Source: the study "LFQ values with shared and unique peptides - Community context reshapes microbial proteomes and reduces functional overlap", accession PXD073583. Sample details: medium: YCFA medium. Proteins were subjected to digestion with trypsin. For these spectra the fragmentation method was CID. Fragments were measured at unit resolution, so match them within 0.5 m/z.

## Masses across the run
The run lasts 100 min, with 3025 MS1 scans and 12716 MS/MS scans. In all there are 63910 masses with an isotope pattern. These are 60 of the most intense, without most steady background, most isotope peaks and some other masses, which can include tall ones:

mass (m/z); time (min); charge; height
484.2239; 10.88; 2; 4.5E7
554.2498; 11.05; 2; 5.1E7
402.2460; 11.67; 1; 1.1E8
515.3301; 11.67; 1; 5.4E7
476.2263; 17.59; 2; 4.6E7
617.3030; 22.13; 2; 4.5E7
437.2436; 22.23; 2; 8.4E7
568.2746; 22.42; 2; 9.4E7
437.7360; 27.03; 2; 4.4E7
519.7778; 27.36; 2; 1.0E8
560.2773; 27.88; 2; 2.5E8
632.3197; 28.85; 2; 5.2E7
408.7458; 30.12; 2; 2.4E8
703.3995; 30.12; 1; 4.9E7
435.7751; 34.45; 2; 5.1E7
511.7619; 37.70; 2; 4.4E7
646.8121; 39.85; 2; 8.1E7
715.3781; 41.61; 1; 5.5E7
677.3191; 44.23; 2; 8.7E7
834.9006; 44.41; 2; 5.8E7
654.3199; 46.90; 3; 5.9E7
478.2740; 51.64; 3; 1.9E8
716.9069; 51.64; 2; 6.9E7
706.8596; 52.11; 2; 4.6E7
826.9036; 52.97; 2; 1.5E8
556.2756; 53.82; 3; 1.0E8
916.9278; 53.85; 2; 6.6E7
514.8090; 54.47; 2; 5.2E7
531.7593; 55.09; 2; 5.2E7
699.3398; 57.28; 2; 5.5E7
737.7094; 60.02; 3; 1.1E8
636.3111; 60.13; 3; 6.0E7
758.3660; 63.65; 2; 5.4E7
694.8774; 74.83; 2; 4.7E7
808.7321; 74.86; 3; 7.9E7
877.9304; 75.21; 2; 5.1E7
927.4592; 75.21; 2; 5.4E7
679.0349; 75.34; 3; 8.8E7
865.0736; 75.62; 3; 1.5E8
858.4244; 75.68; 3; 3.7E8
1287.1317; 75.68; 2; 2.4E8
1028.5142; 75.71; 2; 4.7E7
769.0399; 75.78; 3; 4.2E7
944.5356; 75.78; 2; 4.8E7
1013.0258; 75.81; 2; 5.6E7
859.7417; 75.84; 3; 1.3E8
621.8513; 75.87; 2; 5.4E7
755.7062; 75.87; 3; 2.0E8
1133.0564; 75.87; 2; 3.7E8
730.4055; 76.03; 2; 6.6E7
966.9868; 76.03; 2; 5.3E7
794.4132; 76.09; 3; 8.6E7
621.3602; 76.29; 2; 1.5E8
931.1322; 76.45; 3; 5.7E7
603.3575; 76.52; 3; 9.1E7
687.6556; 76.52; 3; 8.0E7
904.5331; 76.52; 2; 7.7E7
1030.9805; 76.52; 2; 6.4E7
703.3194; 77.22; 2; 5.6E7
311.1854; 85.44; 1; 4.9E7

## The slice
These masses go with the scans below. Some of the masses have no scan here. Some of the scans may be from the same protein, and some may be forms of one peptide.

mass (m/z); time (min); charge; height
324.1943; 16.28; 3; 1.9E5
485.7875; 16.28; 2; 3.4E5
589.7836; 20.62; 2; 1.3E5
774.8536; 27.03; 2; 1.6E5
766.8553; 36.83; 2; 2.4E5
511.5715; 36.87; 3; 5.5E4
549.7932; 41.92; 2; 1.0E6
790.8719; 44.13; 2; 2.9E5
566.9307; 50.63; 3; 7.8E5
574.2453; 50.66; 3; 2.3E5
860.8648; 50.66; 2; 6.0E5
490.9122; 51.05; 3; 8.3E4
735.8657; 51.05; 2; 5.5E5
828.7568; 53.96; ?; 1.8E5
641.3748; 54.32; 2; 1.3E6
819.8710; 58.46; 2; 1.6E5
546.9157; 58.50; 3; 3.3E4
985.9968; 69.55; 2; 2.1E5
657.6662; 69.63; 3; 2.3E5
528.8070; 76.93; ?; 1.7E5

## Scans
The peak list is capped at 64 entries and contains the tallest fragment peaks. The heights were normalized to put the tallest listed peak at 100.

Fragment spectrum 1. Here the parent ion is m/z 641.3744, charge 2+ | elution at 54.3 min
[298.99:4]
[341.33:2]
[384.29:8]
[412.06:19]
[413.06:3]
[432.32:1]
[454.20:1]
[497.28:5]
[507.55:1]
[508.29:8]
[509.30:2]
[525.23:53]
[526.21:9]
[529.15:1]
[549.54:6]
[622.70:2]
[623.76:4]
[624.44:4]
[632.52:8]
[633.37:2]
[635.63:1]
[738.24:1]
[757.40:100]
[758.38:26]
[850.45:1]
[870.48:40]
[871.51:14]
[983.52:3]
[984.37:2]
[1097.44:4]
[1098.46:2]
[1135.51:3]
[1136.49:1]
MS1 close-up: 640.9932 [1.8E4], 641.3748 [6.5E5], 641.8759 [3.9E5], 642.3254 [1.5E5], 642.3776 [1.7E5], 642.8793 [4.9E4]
Sequence: LANILPIDDAVK 99%
Source protein: Pyruvate-flavodoxin oxidoreductase (MELS_0987, G0VP31, Megasphaera elsdenii)
What each peak is:
ion	m/z
b3	298.99
a4	384.29
b4	412.06
b4 isotope	413.06
a5	497.28
b5-NH3	508.29
b5-NH3 isotope	509.30
b5	525.23
b5 isotope	526.21
y10²⁺	549.54
p-H2O²⁺	632.52
y7	757.40
y7 isotope	758.38
b8	850.45
y8	870.48
y8 isotope	871.51
y9	983.52
y9 isotope	984.37
y10	1097.44
y10 isotope	1098.46
b11	1135.51
b11 isotope	1136.49

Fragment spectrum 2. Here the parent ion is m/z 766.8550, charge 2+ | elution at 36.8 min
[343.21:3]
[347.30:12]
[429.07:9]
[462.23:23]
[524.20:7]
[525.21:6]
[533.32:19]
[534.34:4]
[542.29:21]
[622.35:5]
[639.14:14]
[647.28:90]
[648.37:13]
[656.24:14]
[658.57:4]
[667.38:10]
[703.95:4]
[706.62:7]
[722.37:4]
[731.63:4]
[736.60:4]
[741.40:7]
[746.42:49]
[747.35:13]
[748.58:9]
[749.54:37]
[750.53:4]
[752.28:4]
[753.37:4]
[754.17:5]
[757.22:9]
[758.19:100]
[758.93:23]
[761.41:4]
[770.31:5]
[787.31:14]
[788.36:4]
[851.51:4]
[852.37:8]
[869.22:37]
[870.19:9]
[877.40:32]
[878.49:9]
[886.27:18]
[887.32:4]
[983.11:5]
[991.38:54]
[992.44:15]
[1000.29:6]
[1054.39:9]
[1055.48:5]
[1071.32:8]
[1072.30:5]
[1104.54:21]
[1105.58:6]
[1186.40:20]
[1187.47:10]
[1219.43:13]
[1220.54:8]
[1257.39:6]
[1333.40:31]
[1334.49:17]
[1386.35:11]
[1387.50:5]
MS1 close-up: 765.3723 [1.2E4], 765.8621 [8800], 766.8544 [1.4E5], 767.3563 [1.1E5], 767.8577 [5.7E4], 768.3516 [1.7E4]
Sequence: AQNDLNMVNADAEK 99%
Source protein: Beta-glucosidase (SAMN02745229_00733, A0A1M5U735, Butyrivibrio fibrisolvens)
What each peak is:
ion	m/z
y3	347.30
b4	429.07
y4	462.23
b5-H2O	524.20
y5	533.32
y5 isotope	534.34
b5	542.29
b6-NH3	639.14
y6	647.28
y6 isotope	648.37
b6	656.24
y12²⁺	667.38
y7	746.42
y7 isotope	747.35
p-H2O²⁺	758.19
b7-NH3	770.31
b7	787.31
b7 isotope	788.36
y8	877.40
y8 isotope	878.49
b8	886.27
b8 isotope	887.32
y9	991.38
y9 isotope	992.44
b9	1000.29
b10-NH3	1054.39
b10-NH3 isotope	1055.48
b10	1071.32
b10 isotope	1072.30
y10	1104.54
y10 isotope	1105.58
b11	1186.40
b11 isotope	1187.47
y11	1219.43
y11 isotope	1220.54
b12	1257.39
y12	1333.40
y12 isotope	1334.49
b13	1386.35
b13 isotope	1387.50

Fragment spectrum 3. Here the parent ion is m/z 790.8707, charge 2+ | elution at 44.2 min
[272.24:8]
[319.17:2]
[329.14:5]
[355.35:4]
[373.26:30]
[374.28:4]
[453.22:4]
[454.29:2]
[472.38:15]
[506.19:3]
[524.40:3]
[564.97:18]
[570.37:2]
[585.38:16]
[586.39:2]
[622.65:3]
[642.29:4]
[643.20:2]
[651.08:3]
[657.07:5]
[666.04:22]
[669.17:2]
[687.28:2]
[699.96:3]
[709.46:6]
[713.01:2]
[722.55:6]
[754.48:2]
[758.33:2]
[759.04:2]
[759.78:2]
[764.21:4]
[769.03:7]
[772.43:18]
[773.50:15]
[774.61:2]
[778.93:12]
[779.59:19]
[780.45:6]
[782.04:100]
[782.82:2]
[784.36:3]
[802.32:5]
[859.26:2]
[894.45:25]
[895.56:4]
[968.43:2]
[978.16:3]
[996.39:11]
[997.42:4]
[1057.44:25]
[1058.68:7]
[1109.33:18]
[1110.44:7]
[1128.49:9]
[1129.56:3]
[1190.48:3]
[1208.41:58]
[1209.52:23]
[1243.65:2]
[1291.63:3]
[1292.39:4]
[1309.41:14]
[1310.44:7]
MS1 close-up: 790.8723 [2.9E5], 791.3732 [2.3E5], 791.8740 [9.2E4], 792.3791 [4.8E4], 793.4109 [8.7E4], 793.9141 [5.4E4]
Sequence: no reliable match

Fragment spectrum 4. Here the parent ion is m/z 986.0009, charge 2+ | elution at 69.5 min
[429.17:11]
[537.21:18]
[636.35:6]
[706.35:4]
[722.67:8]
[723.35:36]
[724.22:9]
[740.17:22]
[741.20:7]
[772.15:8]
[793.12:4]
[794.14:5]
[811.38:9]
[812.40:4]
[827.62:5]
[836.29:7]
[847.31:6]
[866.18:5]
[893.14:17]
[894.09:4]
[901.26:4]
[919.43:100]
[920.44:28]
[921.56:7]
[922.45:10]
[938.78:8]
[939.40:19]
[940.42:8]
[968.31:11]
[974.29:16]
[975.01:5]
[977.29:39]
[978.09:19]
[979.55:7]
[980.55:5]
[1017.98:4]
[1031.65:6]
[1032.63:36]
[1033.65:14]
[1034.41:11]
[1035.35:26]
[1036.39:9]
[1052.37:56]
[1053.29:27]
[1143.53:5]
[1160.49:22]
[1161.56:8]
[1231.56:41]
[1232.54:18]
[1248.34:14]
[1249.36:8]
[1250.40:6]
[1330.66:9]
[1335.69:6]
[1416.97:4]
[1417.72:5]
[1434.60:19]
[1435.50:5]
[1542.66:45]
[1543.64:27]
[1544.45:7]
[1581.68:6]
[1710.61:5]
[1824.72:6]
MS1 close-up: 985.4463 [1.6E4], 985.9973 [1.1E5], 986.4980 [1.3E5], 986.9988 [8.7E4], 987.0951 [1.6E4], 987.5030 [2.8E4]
Sequence: ADNQPDVAQLPVSVFQDK 90%
Source protein: Beta-glucosidase (SAMN02745229_00733, A0A1M5U735, Butyrivibrio fibrisolvens)
What each peak is:
ion	m/z
b4	429.17
y4	537.21
y5	636.35
y6-NH3	706.35
y6	723.35
y6 isotope	724.22
b7	740.17
b7 isotope	741.20
b8-H2O	793.12
b8-NH3	794.14
b8	811.38
b8 isotope	812.40
y15²⁺	836.29
y16²⁺	893.14
y8	919.43
y8 isotope	920.44
b9	939.40
b9 isotope	940.42
p-H2O²⁺	977.29
y9	1032.63
y9 isotope	1033.65
b10-NH3	1035.35
b10-NH3 isotope	1036.39
b10	1052.37
b10 isotope	1053.29
y10-NH3	1143.53
y10	1160.49
y10 isotope	1161.56
y11	1231.56
y11 isotope	1232.54
y12	1330.66
b13	1335.69
b14-NH3	1417.72
b14	1434.60
b14 isotope	1435.50
y14	1542.66
y14 isotope	1543.64
b15	1581.68
b17	1824.72

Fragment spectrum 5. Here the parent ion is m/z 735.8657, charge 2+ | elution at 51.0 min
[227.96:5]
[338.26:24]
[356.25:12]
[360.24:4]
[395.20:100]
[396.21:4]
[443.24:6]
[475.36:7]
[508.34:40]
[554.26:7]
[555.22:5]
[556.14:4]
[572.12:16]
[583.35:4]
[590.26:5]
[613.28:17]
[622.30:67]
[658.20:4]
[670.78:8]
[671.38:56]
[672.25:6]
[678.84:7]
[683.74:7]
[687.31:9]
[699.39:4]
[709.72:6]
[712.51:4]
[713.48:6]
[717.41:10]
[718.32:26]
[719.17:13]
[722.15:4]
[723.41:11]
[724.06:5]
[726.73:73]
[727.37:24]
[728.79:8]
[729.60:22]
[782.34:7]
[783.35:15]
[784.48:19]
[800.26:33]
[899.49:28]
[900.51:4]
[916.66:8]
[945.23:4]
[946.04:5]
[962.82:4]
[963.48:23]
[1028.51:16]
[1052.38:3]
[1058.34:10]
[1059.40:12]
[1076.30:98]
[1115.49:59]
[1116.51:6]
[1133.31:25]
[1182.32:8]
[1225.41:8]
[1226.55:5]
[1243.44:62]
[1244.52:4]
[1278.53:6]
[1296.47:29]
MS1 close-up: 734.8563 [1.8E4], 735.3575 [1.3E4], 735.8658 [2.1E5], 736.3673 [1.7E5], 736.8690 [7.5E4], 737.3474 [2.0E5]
Sequence: NIQSEDIYIGYR 99%
Source protein: Beta-glucosidase (SAMN02745229_00733, A0A1M5U735, Butyrivibrio fibrisolvens)
What each peak is:
ion	m/z
b2	227.96
y2 or b3-H2O	338.26
b3	356.25
y3	395.20
y3 isotope	396.21
b4	443.24
y4	508.34
b5-H2O	554.26
b5	572.12
y10-H2O²⁺	613.28
y10²⁺	622.30
y5	671.38
y5 isotope	672.25
y11²⁺	678.84
b6	687.31
p-H2O²⁺	726.73
b7-H2O	782.34
b7-NH3	783.35
y6	784.48
b7	800.26
y7	899.49
y7 isotope	900.51
b8	963.48
y8	1028.51
b9-H2O	1058.34
b9-NH3	1059.40
b9	1076.30
y9	1115.49
b10	1133.31
y10	1243.44
y10 isotope	1244.52
b11-H2O	1278.53
b11	1296.47

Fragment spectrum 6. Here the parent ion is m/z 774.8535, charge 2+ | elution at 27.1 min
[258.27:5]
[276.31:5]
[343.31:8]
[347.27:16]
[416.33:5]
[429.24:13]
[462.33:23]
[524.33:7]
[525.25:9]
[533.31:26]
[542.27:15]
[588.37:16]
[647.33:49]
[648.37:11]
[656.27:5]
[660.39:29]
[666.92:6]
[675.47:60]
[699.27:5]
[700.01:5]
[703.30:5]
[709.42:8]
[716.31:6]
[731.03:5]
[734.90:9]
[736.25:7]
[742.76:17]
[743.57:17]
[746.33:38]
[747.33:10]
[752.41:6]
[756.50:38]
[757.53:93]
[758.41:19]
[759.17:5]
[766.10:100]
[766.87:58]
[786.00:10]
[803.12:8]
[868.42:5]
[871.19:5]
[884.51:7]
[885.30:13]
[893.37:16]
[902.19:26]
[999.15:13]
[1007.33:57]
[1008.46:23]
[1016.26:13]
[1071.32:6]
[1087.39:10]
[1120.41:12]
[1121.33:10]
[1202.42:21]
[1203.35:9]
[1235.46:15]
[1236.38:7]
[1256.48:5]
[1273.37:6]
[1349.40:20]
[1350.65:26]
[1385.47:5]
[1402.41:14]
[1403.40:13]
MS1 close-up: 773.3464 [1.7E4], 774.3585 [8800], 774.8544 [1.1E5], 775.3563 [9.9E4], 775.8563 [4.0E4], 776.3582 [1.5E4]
Compared with scan 2, the neutral mass is about 16.00 Da heavier. Shared peaks include scan 2's b4, b5, b6, y3, y4, y5, y6 and y7. Shifted by that mass: that scan's b7 to 803.12, b8 to 902.19, b9 to 1016.26, b10 to 1087.39, b11 to 1202.42.
Sequence: AQNDLNM(+15.99)VNADAEK 99%
Source protein: Beta-glucosidase (SAMN02745229_00733, A0A1M5U735, Butyrivibrio fibrisolvens)
What each peak is:
ion	m/z
y2-H2O	258.27
y2	276.31
y3	347.27
b4	429.24
y4	462.33
b5-H2O	524.33
b5-NH3	525.25
y5	533.31
b5	542.27
y6	647.33
y6 isotope	648.37
b6	656.27
y12²⁺	675.47
y7	746.33
y7 isotope	747.33
p-H2O²⁺	766.10
b7	803.12
b8-H2O	884.51
b8-NH3	885.30
y8	893.37
b8	902.19
y9	1007.33
y9 isotope	1008.46
b9	1016.26
b10	1087.39
y10	1120.41
y10 isotope	1121.33
b11	1202.42
b11 isotope	1203.35
y11	1235.46
y11 isotope	1236.38
b12-NH3	1256.48
b12	1273.37
y12	1349.40
b13-NH3	1385.47
b13	1402.41
b13 isotope	1403.40

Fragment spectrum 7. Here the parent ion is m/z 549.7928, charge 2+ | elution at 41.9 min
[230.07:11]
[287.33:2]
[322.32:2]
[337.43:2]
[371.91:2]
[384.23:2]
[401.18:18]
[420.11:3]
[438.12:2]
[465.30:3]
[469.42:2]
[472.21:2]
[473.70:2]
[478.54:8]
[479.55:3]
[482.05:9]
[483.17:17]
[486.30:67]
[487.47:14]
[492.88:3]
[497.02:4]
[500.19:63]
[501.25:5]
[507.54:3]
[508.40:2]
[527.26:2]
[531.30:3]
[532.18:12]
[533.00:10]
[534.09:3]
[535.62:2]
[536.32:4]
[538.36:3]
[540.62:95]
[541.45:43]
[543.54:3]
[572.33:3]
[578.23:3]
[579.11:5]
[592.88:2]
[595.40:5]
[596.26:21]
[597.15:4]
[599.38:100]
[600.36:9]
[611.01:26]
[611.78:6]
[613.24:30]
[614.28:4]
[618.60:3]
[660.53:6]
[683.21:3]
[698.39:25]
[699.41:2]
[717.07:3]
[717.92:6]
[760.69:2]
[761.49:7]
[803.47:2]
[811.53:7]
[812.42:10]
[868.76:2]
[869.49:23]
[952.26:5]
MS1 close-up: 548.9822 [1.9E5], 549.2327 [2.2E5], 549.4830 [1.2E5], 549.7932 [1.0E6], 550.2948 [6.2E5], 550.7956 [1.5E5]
Sequence: NDGNVLPLEK 99%
Source protein: Beta-glucosidase (SAMN02745229_00733, A0A1M5U735, Butyrivibrio fibrisolvens)
What each peak is:
ion	m/z
b2	230.07
b4-NH3	384.23
b4	401.18
a5	472.21
b5-NH3	483.17
y4	486.30
y4 isotope	487.47
b5	500.19
b5 isotope	501.25
p-H2O²⁺	540.62
b6-NH3	596.26
b6-NH3 isotope	597.15
y5	599.38
y5 isotope	600.36
b6	613.24
b6 isotope	614.28
y6	698.39
y6 isotope	699.41
y7	812.42
y8	869.49

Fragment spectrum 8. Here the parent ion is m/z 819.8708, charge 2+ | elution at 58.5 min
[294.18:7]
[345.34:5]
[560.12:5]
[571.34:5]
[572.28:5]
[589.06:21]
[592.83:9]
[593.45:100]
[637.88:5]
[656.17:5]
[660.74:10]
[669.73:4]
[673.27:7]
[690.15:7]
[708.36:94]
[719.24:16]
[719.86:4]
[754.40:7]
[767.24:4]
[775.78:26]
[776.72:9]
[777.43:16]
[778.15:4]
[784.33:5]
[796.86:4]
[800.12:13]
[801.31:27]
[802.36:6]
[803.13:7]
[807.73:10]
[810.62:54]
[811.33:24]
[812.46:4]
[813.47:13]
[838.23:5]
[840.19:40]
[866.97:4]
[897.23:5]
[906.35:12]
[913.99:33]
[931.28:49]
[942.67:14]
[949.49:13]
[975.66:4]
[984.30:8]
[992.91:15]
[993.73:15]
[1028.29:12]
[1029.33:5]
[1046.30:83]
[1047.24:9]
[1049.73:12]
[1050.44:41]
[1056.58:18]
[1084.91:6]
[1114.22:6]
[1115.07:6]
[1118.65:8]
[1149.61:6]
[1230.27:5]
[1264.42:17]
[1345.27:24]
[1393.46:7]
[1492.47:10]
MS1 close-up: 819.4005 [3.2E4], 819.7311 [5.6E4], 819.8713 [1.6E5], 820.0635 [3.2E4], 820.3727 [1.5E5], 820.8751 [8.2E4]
Sequence: MNEDVTQLDPSDFK 99%
Source protein: Beta-glucosidase (SAMN02745229_00733, A0A1M5U735, Butyrivibrio fibrisolvens)
What each peak is:
ion	m/z
y2	294.18
b5-NH3	572.28
b5	589.06
y5	593.45
b6-NH3	673.27
y6	708.36
y13²⁺	754.40
b7-H2O	800.12
b7-NH3	801.31
b7-NH3 isotope	802.36
y7-H2O	803.13
p-H2O²⁺	810.62
b8	931.28
y8	949.49
b9-H2O	1028.29
b9	1046.30
b9 isotope	1047.24
y9	1050.44
y10	1149.61
b11	1230.27
y11	1264.42
b12	1345.27
y12	1393.46
b13	1492.47

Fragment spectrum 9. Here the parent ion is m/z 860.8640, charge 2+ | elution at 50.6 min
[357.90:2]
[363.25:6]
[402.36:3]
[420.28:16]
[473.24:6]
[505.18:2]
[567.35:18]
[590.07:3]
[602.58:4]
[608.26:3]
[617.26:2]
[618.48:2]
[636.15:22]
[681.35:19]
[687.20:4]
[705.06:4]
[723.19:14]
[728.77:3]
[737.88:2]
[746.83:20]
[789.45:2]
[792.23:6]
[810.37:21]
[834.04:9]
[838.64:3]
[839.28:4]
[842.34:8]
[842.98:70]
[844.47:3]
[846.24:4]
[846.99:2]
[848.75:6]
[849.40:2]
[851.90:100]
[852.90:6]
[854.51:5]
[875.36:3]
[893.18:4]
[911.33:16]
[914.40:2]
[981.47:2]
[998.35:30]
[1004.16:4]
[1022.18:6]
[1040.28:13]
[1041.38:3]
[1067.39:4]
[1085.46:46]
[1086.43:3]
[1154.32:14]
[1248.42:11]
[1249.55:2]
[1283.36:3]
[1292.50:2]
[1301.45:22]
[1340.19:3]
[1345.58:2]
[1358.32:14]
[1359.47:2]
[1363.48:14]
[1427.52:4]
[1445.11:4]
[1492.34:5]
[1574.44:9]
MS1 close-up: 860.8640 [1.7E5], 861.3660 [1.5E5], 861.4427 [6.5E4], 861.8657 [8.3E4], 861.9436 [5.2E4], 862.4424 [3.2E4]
Sequence: DIEDYSSTENFGSEK 99%
Source protein: Beta-glucosidase (SAMN02745229_00733, A0A1M5U735, Butyrivibrio fibrisolvens)
What each peak is:
ion	m/z
b3	357.90
y3	363.25
y4	420.28
b4	473.24
y5	567.35
a5	608.26
b5	636.15
y6	681.35
b6-H2O	705.06
b6	723.19
y13²⁺	746.83
y7 or b7	810.37
p-H2O²⁺	851.90
y8 or b8	911.33
y9-NH3	981.47
y9	998.35
b9-H2O	1022.18
b9	1040.28
b9 isotope	1041.38
y10-H2O	1067.39
y10	1085.46
y10 isotope	1086.43
b10	1154.32
y11	1248.42
y11 isotope	1249.55
b11-H2O	1283.36
b11	1301.45
y12-H2O	1345.58
b12	1358.32
b12 isotope	1359.47
y12	1363.48
b13-H2O	1427.52
b14	1574.44

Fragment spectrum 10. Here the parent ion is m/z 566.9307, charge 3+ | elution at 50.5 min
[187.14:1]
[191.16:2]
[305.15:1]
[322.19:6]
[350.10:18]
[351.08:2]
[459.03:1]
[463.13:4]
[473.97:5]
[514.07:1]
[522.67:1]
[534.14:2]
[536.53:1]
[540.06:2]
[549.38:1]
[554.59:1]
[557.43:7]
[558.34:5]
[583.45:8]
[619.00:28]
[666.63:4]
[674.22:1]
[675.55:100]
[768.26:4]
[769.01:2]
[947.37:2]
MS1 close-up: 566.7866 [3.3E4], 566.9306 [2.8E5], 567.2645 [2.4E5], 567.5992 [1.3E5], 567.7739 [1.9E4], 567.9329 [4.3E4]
Sequence: YWLASYDDSGVTGHK 90%
Source protein: Beta-glucosidase (SAMN02745229_00733, A0A1M5U735, Butyrivibrio fibrisolvens)
What each peak is:
ion	m/z
a2	322.19
b2	350.10
b2 isotope	351.08
b3	463.13
y10²⁺	540.06
y11²⁺	583.45
y12²⁺	619.00
y13²⁺	675.55

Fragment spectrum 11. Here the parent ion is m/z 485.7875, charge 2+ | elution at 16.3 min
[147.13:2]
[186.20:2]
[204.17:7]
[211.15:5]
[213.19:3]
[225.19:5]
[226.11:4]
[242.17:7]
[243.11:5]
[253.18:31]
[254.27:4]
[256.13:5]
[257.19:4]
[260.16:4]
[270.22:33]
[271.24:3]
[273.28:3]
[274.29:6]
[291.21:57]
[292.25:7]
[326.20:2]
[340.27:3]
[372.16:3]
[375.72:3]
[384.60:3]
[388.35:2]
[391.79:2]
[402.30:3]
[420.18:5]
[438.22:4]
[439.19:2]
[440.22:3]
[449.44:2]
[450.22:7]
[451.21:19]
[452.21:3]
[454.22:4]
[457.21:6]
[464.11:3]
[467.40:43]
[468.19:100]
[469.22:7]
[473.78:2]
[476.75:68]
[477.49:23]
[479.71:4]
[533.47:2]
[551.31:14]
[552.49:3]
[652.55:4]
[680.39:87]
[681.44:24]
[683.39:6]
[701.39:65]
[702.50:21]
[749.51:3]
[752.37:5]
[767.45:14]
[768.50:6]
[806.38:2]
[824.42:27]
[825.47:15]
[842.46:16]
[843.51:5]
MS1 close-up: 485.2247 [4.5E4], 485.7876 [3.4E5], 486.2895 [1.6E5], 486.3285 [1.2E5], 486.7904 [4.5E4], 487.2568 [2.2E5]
Sequence: LRPALESGK 99%
Source protein: Beta-glucosidase (SAMN02745229_00733, A0A1M5U735, Butyrivibrio fibrisolvens)
What each peak is:
ion	m/z
y1	147.13
y2-H2O	186.20
y2	204.17
a2	242.17
b2-NH3	253.18
b2	270.22
y3	291.21
y4-H2O	402.30
b4	438.22
p-H2O²⁺	476.75
b5	551.31
b5 isotope	552.49
b6	680.39
b6 isotope	681.44
y7-H2O	683.39
y7	701.39
y7 isotope	702.50
b7-H2O	749.51
b7	767.45
b7 isotope	768.50
b8-H2O	806.38
b8	824.42
b8 isotope	825.47

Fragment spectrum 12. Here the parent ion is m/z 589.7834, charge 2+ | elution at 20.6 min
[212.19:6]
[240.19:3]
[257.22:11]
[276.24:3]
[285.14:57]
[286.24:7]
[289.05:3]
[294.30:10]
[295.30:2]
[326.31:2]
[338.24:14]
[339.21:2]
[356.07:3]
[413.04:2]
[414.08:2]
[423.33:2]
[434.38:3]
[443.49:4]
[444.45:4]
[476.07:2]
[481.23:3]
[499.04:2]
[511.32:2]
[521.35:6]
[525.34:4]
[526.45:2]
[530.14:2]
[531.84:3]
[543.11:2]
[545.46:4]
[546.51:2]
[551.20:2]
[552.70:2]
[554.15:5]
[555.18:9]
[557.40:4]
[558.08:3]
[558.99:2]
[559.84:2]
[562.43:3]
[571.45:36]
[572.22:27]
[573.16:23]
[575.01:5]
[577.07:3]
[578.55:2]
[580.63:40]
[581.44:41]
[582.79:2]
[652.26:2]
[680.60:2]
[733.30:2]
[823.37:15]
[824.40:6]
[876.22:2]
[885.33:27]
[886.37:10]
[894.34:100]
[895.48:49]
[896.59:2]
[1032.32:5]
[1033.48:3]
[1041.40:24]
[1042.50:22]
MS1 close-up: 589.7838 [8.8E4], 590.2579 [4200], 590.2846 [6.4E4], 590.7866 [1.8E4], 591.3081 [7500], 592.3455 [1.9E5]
Sequence: HFAGNTQEFK 99%
Source protein: Beta-glucosidase (SAMN02745229_00733, A0A1M5U735, Butyrivibrio fibrisolvens)
What each peak is:
ion	m/z
a2	257.22
b2	285.14
y2	294.30
b3-H2O	338.24
b3	356.07
y9²⁺	521.35
y4	551.20
p-H2O²⁺	580.63
y5	652.26
y7	823.37
y7 isotope	824.40
b8	885.33
b8 isotope	886.37
y8	894.34
y8 isotope	895.48
b9	1032.32
b9 isotope	1033.48
y9	1041.40

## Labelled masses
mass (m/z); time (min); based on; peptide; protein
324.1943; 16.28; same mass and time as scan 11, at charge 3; LRPALESGK; Beta-glucosidase (A0A1M5U735)
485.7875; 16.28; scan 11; LRPALESGK; Beta-glucosidase (A0A1M5U735)
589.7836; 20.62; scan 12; HFAGNTQEFK; Beta-glucosidase (A0A1M5U735)
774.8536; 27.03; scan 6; AQNDLNM(+15.99)VNADAEK; Beta-glucosidase (A0A1M5U735)
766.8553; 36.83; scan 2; AQNDLNMVNADAEK; Beta-glucosidase (A0A1M5U735)
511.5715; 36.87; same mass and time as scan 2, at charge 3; AQNDLNMVNADAEK; Beta-glucosidase (A0A1M5U735)
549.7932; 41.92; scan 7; NDGNVLPLEK; Beta-glucosidase (A0A1M5U735)
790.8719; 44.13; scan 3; unknown; -
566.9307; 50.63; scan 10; YWLASYDDSGVTGHK; Beta-glucosidase (A0A1M5U735)
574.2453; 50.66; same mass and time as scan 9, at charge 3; DIEDYSSTENFGSEK; Beta-glucosidase (A0A1M5U735)
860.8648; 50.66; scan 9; DIEDYSSTENFGSEK; Beta-glucosidase (A0A1M5U735)
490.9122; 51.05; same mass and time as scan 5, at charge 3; NIQSEDIYIGYR; Beta-glucosidase (A0A1M5U735)
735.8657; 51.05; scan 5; NIQSEDIYIGYR; Beta-glucosidase (A0A1M5U735)
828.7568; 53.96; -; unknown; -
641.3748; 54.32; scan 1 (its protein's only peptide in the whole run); LANILPIDDAVK; Pyruvate-flavodoxin oxidoreductase (G0VP31) (rests on one peptide)
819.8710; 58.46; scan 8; MNEDVTQLDPSDFK; Beta-glucosidase (A0A1M5U735)
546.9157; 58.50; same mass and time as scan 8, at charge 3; MNEDVTQLDPSDFK; Beta-glucosidase (A0A1M5U735)
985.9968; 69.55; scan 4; ADNQPDVAQLPVSVFQDK; Beta-glucosidase (A0A1M5U735)
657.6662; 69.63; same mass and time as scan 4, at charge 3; ADNQPDVAQLPVSVFQDK; Beta-glucosidase (A0A1M5U735)
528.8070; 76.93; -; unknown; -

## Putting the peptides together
- Scans 2, 4, 5, 6, 7, 8, 9, 10, 11 and 12: 9 peptides of Beta-glucosidase (SAMN02745229_00733, A0A1M5U735, Butyrivibrio fibrisolvens). These scans cover residues 27-36, 230-244, 246-257, 354-368, 419-427, 626-635, 728-741, 812-825 and 852-869 of its 935 residues.